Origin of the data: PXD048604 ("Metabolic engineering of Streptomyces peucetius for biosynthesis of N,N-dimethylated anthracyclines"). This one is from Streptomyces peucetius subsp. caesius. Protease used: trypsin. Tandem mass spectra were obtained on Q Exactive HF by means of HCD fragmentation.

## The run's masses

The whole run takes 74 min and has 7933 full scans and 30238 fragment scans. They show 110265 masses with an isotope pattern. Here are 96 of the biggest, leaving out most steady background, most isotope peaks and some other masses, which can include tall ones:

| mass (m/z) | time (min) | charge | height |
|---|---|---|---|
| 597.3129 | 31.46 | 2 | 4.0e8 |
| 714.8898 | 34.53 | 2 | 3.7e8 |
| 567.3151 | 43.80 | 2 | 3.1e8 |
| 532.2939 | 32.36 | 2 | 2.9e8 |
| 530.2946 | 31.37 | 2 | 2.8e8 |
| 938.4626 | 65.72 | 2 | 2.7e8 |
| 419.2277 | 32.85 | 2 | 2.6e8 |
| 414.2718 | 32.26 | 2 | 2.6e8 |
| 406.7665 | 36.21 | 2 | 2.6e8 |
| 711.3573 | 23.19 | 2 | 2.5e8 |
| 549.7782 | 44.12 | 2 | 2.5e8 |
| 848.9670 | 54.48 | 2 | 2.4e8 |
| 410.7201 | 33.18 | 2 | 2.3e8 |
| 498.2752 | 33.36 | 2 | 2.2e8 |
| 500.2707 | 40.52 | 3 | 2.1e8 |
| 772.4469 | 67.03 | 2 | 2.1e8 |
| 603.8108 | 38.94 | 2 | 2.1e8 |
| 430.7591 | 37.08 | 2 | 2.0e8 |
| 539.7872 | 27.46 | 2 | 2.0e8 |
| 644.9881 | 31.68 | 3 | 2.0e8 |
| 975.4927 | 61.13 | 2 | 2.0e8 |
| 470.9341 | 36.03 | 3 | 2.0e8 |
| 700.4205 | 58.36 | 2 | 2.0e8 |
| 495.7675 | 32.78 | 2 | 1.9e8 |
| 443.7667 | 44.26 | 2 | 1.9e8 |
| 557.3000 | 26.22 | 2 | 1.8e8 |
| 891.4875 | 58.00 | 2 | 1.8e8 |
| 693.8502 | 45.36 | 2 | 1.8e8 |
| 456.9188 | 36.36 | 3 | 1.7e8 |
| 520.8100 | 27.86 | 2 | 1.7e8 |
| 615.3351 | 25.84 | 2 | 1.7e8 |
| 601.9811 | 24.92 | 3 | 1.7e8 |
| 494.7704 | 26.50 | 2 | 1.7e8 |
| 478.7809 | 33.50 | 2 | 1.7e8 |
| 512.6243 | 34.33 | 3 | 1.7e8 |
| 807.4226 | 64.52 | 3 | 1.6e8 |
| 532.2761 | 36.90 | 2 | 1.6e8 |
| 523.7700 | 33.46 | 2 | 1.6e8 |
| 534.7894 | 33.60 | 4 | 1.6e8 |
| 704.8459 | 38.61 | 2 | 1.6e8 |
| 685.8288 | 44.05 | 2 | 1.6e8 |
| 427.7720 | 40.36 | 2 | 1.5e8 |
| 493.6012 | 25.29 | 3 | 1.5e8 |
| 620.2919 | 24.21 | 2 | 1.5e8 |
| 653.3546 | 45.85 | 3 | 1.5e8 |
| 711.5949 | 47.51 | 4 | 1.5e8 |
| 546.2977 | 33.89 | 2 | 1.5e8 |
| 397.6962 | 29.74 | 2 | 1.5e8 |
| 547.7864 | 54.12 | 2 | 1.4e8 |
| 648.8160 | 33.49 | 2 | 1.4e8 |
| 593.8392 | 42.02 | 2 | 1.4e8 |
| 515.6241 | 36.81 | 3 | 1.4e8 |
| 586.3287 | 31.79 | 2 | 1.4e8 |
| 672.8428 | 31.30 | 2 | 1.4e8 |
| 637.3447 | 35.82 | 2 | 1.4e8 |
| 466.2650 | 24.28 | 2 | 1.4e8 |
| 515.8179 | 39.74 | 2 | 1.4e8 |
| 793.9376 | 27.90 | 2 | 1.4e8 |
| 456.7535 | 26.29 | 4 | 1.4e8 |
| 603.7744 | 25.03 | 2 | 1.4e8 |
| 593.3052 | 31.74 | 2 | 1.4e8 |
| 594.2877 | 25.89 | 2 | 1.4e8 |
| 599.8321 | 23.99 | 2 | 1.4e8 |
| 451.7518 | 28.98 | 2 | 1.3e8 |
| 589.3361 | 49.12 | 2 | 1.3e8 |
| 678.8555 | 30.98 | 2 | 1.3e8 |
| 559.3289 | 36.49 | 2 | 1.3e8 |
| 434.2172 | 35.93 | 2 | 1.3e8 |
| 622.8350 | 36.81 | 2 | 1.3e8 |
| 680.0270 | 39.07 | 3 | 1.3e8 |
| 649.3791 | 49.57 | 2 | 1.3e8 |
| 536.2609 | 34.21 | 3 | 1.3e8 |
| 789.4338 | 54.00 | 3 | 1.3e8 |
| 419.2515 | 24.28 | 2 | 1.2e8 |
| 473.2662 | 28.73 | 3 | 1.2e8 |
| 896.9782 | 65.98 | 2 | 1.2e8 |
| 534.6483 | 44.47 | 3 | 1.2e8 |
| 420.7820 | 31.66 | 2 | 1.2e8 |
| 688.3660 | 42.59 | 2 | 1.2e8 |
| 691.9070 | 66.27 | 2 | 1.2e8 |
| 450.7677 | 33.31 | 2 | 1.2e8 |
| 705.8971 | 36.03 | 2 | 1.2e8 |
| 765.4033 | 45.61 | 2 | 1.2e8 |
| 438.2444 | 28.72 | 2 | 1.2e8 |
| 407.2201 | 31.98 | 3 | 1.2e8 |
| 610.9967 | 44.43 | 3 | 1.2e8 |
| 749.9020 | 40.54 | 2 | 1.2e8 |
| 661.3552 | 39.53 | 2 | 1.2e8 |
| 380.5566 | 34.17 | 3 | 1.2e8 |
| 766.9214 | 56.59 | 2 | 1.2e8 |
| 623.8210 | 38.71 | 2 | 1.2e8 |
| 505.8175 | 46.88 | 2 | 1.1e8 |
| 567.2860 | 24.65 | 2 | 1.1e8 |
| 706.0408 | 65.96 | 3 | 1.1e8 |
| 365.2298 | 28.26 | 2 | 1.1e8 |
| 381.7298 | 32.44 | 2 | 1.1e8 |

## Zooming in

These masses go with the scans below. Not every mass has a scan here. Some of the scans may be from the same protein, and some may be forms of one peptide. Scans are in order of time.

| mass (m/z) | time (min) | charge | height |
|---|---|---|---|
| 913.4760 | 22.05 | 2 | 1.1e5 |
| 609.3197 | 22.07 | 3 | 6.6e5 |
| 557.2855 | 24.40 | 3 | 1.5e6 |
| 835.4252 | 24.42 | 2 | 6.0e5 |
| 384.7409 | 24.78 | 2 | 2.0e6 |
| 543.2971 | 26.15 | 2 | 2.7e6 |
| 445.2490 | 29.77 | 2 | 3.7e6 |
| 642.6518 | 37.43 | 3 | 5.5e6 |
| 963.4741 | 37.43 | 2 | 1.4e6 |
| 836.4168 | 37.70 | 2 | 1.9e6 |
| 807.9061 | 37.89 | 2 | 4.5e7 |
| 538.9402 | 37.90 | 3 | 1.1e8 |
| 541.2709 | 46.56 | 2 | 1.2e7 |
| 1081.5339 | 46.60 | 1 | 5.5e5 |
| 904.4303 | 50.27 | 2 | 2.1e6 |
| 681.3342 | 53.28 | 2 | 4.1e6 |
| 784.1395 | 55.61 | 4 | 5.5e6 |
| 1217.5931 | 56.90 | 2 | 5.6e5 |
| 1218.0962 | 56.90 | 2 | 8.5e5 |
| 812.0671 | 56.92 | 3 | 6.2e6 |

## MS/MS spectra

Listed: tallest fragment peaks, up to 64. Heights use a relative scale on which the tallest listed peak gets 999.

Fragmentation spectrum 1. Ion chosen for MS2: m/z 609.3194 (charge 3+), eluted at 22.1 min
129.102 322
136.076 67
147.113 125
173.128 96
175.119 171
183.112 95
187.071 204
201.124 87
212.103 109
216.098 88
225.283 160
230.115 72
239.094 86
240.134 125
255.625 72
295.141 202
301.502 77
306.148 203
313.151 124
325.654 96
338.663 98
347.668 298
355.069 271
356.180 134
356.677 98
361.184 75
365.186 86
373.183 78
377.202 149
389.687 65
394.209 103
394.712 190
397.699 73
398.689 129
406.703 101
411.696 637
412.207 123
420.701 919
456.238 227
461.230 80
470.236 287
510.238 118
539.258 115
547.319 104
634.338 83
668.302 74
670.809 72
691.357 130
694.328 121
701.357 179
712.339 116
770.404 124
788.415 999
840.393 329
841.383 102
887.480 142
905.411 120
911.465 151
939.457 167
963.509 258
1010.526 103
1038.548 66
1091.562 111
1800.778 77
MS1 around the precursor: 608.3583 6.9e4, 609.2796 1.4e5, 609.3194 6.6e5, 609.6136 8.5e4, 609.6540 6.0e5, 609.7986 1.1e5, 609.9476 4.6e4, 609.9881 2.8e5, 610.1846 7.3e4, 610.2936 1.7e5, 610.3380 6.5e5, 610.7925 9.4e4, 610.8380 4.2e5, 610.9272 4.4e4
Fragment assignments:
147.113 → y1
377.202 → y3
634.338 → y6
691.357 → y7
788.415 → y8
394.712 → y8(2+)
887.480 → y9
373.183 → b3
510.238 → b4
255.625 → b4(2+)
306.148 → b5(2+)
712.339 → b6
356.677 → b6(2+)
840.393 → b7
420.701 → b7(2+)
939.457 → b8
470.236 → b8(2+)
1038.548 → b9
129.102 → y1-H2O
770.404 → y8-H2O
694.328 → b6-H2O
347.668 → b6-H2O(2+)
411.696 → b7-H2O(2+)
461.230 → b8-H2O(2+)
911.465 → a8
173.128 → int. TV-CO
183.112 → int. TV-H2O
201.124 → int. TV
212.103 → int. PGG
216.098 → int. GGT
230.115 → int. TQ
313.151 → int. PGGT
Candidate: RSEHTTQVVPGGTVTEK
Conf.: 99%
Next best: none found

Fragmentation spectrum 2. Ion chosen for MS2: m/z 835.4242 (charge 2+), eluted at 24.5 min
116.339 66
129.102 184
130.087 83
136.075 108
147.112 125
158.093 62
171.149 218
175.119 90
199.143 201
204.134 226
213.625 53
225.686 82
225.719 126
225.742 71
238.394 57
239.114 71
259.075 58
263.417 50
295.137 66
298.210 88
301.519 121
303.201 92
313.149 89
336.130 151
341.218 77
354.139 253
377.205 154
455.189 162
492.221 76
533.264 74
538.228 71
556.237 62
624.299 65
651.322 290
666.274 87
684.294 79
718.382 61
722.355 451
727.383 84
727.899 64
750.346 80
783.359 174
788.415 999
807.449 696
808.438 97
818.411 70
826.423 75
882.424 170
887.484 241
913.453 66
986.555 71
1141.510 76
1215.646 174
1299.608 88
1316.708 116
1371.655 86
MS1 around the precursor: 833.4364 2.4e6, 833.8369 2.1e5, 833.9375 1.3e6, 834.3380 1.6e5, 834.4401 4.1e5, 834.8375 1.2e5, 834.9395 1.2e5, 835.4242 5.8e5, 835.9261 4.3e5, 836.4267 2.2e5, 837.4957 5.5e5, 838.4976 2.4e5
Against scan 1, the neutral mass is about 156.10 Da lighter. Shared peaks include that scan's y1, y3, y8 and y9. Shifted by that mass: that scan's b4 to 354.139 (b3 here), b6 to 556.237 (b5 here), b7 to 684.294 (b6 here), b8 to 783.359 (b7 here).
Fragment assignments:
147.112 → y1
377.205 → y3
788.415 → y8
887.484 → y9
986.555 → y10
1215.646 → y12
1316.708 → y13
727.383 → y14(2+)
354.139 → b3
455.189 → b4
556.237 → b5
684.294 → b6
783.359 → b7
882.424 → b8
129.102 → y1-H2O
130.087 → y1-NH3
718.382 → y14-H2O(2+)
336.130 → b3-H2O
538.228 → b5-H2O
666.274 → b6-H2O
826.423 → precursor-H2O(2+)
171.149 → int. VV-CO
199.143 → int. VV
239.114 → int. HT
313.149 → int. PGGT
Candidate: SEHTTQVVPGGTVTEK
Conf.: 99%
Next best: none found

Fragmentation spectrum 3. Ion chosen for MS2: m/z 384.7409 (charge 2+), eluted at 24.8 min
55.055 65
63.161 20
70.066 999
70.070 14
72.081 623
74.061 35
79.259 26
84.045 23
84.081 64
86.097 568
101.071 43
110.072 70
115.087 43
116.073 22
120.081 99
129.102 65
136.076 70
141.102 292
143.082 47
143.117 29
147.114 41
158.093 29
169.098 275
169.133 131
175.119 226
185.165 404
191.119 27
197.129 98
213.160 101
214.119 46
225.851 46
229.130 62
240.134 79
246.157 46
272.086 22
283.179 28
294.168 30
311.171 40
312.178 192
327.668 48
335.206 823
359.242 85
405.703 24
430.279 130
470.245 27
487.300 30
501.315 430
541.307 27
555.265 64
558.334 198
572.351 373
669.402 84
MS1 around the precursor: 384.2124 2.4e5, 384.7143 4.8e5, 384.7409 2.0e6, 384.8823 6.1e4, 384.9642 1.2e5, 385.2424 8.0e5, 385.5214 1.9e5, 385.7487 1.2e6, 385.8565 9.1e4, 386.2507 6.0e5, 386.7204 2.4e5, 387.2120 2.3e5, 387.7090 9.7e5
Fragment assignments:
175.119 → y1
246.157 → y2
359.242 → y3
430.279 → y4
501.315 → y5
572.351 → y6
669.402 → y7
335.206 → y7(2+)
197.129 → b2
158.093 → y1-NH3
229.130 → y2-NH3
169.133 → a2
115.087 → int. AA-CO
141.102 → int. PA-CO
143.082 → int. AA
169.098 → int. PA
214.119 → int. AAA
240.134 → int. PAA
311.171 → int. PAAA
70.066 → immonium P
72.081 → immonium V
86.097 → immonium L/I
Candidate: VPAAALAR
Conf.: 99%
Next best: none found

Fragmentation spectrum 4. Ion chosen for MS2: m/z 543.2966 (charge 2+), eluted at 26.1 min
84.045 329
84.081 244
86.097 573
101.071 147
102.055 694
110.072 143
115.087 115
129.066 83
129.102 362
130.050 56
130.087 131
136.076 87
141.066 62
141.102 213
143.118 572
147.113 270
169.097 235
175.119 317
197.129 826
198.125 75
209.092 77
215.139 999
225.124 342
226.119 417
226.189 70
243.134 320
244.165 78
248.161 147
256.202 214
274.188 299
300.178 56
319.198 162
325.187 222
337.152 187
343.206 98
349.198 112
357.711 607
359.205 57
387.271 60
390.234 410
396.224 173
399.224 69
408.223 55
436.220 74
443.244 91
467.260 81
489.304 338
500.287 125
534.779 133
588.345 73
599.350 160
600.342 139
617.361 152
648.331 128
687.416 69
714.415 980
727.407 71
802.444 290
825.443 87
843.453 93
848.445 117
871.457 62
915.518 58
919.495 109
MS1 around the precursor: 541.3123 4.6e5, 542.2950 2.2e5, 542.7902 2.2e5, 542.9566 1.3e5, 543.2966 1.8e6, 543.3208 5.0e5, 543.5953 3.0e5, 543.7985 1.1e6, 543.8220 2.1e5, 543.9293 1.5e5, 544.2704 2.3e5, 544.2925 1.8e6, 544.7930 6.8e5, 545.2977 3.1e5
Fragment assignments:
147.113 → y1
248.161 → y2
319.198 → y3
390.234 → y4
489.304 → y5
617.361 → y6
714.415 → y7
357.711 → y7(2+)
843.453 → y8
243.134 → b2
129.102 → y1-H2O
130.087 → y1-NH3
599.350 → y6-H2O
600.342 → y6-NH3
300.178 → y6-H2O(2+)
349.198 → y7-NH3(2+)
825.443 → y8-H2O
225.124 → b2-H2O
102.055 → a1
215.139 → a2
534.779 → precursor-NH3(2+)
198.125 → int. PQ-CO
226.119 → int. PQ
325.187 → int. PQV
396.224 → int. PQVA
467.260 → int. PQVAA
84.045 → immonium E-H2O
84.081 → immonium K-NH3
86.097 → immonium L/I
101.071 → immonium Q
Candidate: ELEPQVAATK
Conf.: 99%
Next best: none found

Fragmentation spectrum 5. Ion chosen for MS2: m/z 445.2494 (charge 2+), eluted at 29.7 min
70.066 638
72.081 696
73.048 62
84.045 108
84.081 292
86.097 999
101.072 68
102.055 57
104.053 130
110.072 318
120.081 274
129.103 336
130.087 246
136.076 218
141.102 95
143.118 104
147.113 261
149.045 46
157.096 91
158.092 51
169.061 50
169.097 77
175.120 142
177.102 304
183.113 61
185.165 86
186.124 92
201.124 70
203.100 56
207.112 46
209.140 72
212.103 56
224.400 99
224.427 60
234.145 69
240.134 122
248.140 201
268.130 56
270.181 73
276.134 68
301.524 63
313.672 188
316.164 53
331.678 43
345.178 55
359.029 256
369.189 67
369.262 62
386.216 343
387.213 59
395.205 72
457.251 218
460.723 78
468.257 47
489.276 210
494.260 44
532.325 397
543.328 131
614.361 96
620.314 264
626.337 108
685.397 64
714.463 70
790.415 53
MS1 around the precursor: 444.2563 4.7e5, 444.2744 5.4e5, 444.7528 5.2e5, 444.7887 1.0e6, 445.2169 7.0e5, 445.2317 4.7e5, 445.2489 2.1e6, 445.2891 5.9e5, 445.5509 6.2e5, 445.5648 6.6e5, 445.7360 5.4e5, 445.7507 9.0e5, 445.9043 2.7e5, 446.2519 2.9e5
Fragment assignments:
175.120 → y1
386.216 → y4
457.251 → y5
620.314 → y6
790.415 → y8
157.096 → b2
270.181 → b3
158.092 → y1-NH3
369.189 → y4-NH3
129.103 → a2
141.102 → int. AP-CO
169.097 → int. AP
212.103 → int. PGG
70.066 → immonium P
72.081 → immonium V
86.097 → immonium L/I
136.076 → immonium Y
Candidate: VGLYAPGGR
Conf.: 99%
Next best: none found

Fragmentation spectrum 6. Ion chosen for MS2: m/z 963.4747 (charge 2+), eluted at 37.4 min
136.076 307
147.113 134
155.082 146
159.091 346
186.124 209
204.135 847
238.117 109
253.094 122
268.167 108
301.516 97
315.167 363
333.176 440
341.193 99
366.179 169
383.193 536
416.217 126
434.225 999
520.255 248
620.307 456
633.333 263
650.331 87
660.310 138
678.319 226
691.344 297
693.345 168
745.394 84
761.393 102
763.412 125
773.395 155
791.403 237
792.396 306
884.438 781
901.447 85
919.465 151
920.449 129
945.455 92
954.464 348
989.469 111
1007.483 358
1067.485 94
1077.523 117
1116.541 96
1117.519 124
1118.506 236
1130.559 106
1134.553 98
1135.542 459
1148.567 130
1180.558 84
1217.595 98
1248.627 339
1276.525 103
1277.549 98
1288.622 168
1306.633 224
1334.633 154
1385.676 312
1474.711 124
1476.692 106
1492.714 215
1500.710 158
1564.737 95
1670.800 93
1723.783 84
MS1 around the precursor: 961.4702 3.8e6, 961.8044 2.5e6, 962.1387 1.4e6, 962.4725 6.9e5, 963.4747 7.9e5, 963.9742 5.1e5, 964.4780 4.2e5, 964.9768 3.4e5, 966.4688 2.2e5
Fragment assignments:
147.113 → y1
204.135 → y2
333.176 → y3
434.225 → y4
620.307 → y5
691.344 → y6
792.396 → y7
920.449 → y8
1007.483 → y9
1135.542 → y10
1248.627 → y11
1385.676 → y12
693.345 → y12(2+)
1500.710 → y13
1670.800 → y15
884.438 → y16(2+)
678.319 → b7
791.403 → b8
919.465 → b9
1134.553 → b11
1306.633 → b13
1492.714 → b14
186.124 → y2-H2O
315.167 → y3-H2O
416.217 → y4-H2O
1118.506 → y10-NH3
238.117 → b3-H2O
660.310 → b7-H2O
773.395 → b8-H2O
901.447 → b9-H2O
989.469 → b10-NH3
1116.541 → b11-H2O
1117.519 → b11-NH3
1217.595 → b12-H2O
1288.622 → b13-H2O
1474.711 → b14-H2O
650.331 → a7
763.412 → a8
954.464 → precursor-H2O(2+)
155.082 → int. PG
253.094 → int. DH
268.167 → int. PGL
366.179 → int. LDH
383.193 → int. PGLD
520.255 → int. PGLDH
633.333 → int. PGLDHI
159.091 → immonium W
Candidate: GTPGLDHIQSQTAWTEGK
Conf.: 99%
Next best: none found

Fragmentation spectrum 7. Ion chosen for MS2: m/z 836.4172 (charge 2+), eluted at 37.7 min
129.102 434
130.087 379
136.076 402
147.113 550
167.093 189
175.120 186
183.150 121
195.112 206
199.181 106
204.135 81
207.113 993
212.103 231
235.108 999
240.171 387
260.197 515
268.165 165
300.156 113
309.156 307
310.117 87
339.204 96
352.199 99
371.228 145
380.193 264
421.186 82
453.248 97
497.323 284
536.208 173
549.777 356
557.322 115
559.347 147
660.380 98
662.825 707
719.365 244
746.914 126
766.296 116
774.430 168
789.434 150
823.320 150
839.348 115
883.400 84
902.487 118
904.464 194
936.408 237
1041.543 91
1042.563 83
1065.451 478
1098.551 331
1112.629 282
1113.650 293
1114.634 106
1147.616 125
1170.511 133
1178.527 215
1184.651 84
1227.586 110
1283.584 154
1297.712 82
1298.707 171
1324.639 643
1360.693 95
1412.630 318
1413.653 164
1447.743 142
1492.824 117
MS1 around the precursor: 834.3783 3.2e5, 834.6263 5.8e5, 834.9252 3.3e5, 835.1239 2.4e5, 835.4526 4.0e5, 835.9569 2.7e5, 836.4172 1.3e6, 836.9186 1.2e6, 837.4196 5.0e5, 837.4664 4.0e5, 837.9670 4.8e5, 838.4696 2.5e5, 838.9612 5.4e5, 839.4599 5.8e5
Fragment assignments:
147.113 → y1
260.197 → y2
559.347 → y5
789.434 → y7
904.464 → y8
1098.551 → y9
549.777 → y9(2+)
1227.586 → y10
1324.639 → y11
662.825 → y11(2+)
719.365 → y12(2+)
235.108 → b2
883.400 → b7
1170.511 → b10
1283.584 → b11
1412.630 → b12
129.102 → y1-H2O
130.087 → y1-NH3
371.228 → y3-H2O
207.113 → a2
300.156 → int. EGL
310.117 → int. H[Carbamidomethyl]D
421.186 → int. PEH[Carbamidomethyl]
536.208 → int. PEH[Carbamidomethyl]D
766.296 → int. PEH[Carbamidomethyl]DTE
136.076 → immonium Y
Candidate: AYLPEH[Carbamidomethyl]DTEGLEIK
Conf.: 75%
Next best: anything else [25%]

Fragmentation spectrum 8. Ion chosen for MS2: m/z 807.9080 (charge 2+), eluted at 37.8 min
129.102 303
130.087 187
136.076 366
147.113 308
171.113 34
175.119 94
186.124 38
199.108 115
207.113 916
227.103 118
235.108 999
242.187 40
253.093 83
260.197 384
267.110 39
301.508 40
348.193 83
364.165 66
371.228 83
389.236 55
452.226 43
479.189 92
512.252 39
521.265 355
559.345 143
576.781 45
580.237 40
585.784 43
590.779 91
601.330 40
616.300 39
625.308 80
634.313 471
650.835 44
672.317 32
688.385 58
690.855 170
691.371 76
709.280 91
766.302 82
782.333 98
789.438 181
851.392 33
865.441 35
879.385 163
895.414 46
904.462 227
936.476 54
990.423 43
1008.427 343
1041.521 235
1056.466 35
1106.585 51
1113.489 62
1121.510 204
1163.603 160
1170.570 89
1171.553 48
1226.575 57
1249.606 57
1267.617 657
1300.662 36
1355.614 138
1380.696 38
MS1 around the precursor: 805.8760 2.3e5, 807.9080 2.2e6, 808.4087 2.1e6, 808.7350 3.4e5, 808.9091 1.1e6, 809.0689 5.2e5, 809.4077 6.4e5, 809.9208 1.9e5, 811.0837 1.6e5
Fragment assignments:
147.113 → y1
260.197 → y2
389.236 → y3
559.345 → y5
688.385 → y6
789.438 → y7
904.462 → y8
1041.521 → y9
521.265 → y9(2+)
1170.570 → y10
585.784 → y10(2+)
1267.617 → y11
634.313 → y11(2+)
1380.696 → y12
690.855 → y12(2+)
235.108 → b2
348.193 → b3
1056.466 → b9
1113.489 → b10
1226.575 → b11
1355.614 → b12
129.102 → y1-H2O
130.087 → y1-NH3
242.187 → y2-H2O
371.228 → y3-H2O
576.781 → y10-H2O(2+)
1249.606 → y11-H2O
625.308 → y11-H2O(2+)
207.113 → a2
171.113 → int. GL
199.108 → int. PE-CO
227.103 → int. PE
253.093 → int. HD
267.110 → int. EH
479.189 → int. PEHD
580.237 → int. PEHDT
709.280 → int. PEHDTE
136.076 → immonium Y
Candidate: AYLPEHDTEGLEIK
Conf.: 99%
Next best: none found

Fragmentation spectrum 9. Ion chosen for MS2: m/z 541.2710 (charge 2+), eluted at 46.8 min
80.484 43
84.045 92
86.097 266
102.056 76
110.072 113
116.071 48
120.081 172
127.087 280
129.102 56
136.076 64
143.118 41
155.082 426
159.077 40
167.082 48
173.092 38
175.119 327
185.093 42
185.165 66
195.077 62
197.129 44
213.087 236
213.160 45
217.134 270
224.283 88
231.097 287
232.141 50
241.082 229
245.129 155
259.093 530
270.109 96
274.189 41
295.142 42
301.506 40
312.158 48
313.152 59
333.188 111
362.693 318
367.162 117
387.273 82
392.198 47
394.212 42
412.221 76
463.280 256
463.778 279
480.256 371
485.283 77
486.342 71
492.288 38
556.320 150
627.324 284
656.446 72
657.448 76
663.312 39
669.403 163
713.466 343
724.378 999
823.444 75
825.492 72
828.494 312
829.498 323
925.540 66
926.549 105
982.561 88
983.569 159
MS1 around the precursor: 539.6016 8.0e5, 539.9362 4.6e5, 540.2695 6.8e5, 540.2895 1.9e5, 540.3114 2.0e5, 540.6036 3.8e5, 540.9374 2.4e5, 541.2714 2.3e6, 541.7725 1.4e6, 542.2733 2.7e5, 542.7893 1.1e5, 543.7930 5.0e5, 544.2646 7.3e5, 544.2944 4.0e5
Fragment assignments:
175.119 → y1
232.141 → y2
333.188 → y3
480.256 → y4
627.324 → y5
724.378 → y6
362.693 → y6(2+)
823.444 → y7
259.093 → b2
241.082 → b2-H2O
102.056 → a1
231.097 → a2
392.198 → int. PFF
84.045 → immonium E-H2O
120.081 → immonium F
Candidate: EEVPFFTGR
Conf.: 99%
Next best: none found

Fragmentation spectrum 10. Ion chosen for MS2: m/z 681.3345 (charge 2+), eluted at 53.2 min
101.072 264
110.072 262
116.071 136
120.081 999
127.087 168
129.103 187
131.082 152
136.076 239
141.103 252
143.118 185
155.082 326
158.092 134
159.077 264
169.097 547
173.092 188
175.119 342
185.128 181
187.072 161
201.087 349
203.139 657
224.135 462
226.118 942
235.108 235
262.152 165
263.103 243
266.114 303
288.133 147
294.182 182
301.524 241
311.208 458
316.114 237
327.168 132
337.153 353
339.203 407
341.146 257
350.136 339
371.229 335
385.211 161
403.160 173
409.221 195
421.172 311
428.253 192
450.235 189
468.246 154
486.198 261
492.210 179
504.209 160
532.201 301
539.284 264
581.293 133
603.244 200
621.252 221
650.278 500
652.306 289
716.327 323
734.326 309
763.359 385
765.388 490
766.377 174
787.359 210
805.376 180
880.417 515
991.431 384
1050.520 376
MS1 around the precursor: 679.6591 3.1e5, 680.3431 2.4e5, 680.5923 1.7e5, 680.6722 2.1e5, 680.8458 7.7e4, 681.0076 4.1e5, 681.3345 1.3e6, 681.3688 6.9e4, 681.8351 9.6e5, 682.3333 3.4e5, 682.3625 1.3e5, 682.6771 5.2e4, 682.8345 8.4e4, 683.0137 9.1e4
Fragment assignments:
203.139 → y2
371.229 → y4
428.253 → y5
159.077 → b2
421.172 → b4
492.210 → b5
621.252 → b6
805.376 → b8
991.431 → b10
185.128 → y2-H2O
539.284 → y6-H2O
288.133 → b3-H2O
403.160 → b4-H2O
603.244 → b6-H2O
716.327 → b7-H2O
787.359 → b8-H2O
131.082 → a2
226.118 → int. GPA
316.114 → int. DAE
339.203 → int. GPAL
350.136 → int. SFD
385.211 → int. AELA
120.081 → immonium F
Candidate: ASFDAELAEGPALA
Conf.: 99%
Next best: none found

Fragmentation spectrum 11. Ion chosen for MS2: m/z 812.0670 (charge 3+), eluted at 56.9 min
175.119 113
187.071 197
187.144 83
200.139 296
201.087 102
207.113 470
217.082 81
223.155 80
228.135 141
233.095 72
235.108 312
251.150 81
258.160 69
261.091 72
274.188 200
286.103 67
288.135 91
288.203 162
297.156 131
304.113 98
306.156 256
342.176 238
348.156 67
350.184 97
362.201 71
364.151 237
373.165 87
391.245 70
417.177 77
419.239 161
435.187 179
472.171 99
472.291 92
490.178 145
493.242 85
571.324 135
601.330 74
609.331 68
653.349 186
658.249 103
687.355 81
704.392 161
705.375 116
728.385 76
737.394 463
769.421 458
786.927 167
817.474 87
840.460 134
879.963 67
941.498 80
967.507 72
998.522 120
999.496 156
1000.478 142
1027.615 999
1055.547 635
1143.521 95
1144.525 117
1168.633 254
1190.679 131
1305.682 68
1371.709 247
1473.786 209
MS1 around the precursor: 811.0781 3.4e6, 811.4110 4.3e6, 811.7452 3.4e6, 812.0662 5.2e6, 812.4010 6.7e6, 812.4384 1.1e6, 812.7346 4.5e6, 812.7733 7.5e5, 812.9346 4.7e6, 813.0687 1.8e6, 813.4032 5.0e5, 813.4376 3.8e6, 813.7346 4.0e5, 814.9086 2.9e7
Fragment assignments:
175.119 → y1
274.188 → y2
571.324 → y5
769.421 → y7
840.460 → y8
941.498 → y9
998.522 → y10
1055.547 → y11
1168.633 → y12
1305.682 → y13
653.349 → y13(2+)
1473.786 → y15
737.394 → y15(2+)
786.927 → y16(2+)
879.963 → y17(2+)
187.071 → b2
490.178 → b5
728.385 → y15-H2O(2+)
472.171 → b5-H2O
658.249 → b6-H2O
228.135 → int. LGG
286.103 → int. SDT-H2O
304.113 → int. SDT
306.156 → int. PAH
419.239 → int. PAHL
Candidate: DASDTWWVPAHLGGTAPTPAEVR
Conf.: 99%
Next best: none found
Looks chimeric with: SFEAYPIITQISGAK (2+), giving b2 235.108, y4 362.201, b3 364.151, b4 435.187, y7 704.392, y8 817.474, y10 1027.615, y11 1190.679

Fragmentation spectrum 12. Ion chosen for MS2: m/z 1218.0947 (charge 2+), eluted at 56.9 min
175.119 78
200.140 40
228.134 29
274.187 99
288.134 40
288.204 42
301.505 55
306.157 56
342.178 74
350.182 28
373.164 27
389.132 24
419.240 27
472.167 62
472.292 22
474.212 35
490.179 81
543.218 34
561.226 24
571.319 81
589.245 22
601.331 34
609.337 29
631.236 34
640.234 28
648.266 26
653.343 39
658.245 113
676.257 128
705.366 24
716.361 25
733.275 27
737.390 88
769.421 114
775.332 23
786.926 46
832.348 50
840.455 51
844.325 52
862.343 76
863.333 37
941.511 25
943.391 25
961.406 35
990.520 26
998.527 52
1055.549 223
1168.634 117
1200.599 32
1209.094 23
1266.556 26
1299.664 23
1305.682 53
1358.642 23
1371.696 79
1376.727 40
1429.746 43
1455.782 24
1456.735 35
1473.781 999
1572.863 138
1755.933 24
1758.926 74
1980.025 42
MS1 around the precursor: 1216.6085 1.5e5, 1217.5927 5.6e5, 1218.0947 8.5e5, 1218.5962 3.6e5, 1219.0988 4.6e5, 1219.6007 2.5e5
Fragment assignments:
175.119 → y1
274.187 → y2
571.319 → y5
769.421 → y7
840.455 → y8
941.511 → y9
998.527 → y10
1055.549 → y11
1168.634 → y12
1305.682 → y13
653.343 → y13(2+)
1376.727 → y14
1473.781 → y15
737.390 → y15(2+)
1572.863 → y16
786.926 → y16(2+)
1758.926 → y17
389.132 → b4
490.179 → b5
676.257 → b6
862.343 → b7
961.406 → b8
1266.556 → b11
1455.782 → y15-H2O
472.167 → b5-H2O
658.245 → b6-H2O
844.325 → b7-H2O
943.391 → b8-H2O
648.266 → a6
228.134 → int. LGG
288.134 → int. TW
306.157 → int. PAH
373.164 → int. WW
419.240 → int. PAHL
474.212 → int. TWW
589.245 → int. DTWW
Candidate: DASDTWWVPAHLGGTAPTPAEVR at M+1
Conf.: 99%
Next best: none found

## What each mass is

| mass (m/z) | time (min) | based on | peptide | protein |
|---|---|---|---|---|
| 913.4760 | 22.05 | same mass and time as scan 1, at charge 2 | RSEHTTQVVPGGTVTEK | hisD |
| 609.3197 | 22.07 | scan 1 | RSEHTTQVVPGGTVTEK | hisD |
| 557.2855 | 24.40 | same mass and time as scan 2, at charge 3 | SEHTTQVVPGGTVTEK | hisD |
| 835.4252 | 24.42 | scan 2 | SEHTTQVVPGGTVTEK | hisD |
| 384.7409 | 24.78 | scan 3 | VPAAALAR | hisD |
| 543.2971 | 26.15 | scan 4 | ELEPQVAATK | hisD |
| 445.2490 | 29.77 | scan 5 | VGLYAPGGR | hisD |
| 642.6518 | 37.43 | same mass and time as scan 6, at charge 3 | GTPGLDHIQSQTAWTEGK | - |
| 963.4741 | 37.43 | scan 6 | GTPGLDHIQSQTAWTEGK | - |
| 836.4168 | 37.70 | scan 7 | AYLPEH[Carbamidomethyl]DTEGLEIK (uncertain) | - |
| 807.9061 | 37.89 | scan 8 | AYLPEHDTEGLEIK | - |
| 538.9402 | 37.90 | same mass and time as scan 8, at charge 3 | AYLPEHDTEGLEIK | - |
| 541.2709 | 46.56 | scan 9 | EEVPFFTGR | - |
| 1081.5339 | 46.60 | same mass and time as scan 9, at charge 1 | EEVPFFTGR | - |
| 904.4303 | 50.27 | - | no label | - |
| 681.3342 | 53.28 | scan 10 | ASFDAELAEGPALA | - |
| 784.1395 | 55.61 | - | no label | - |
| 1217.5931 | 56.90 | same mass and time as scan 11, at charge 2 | DASDTWWVPAHLGGTAPTPAEVR | - |
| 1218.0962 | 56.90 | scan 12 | DASDTWWVPAHLGGTAPTPAEVR at M+1 | - |
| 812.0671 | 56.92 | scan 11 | DASDTWWVPAHLGGTAPTPAEVR | - |

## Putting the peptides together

- Scans 1, 2, 3, 4 and 5: 5 peptides of Histidinol dehydrogenase (hisD, A0ABY6IKK9). These scans cover residues 72-79, 108-124, 131-139 and 297-306 of its 450 residues.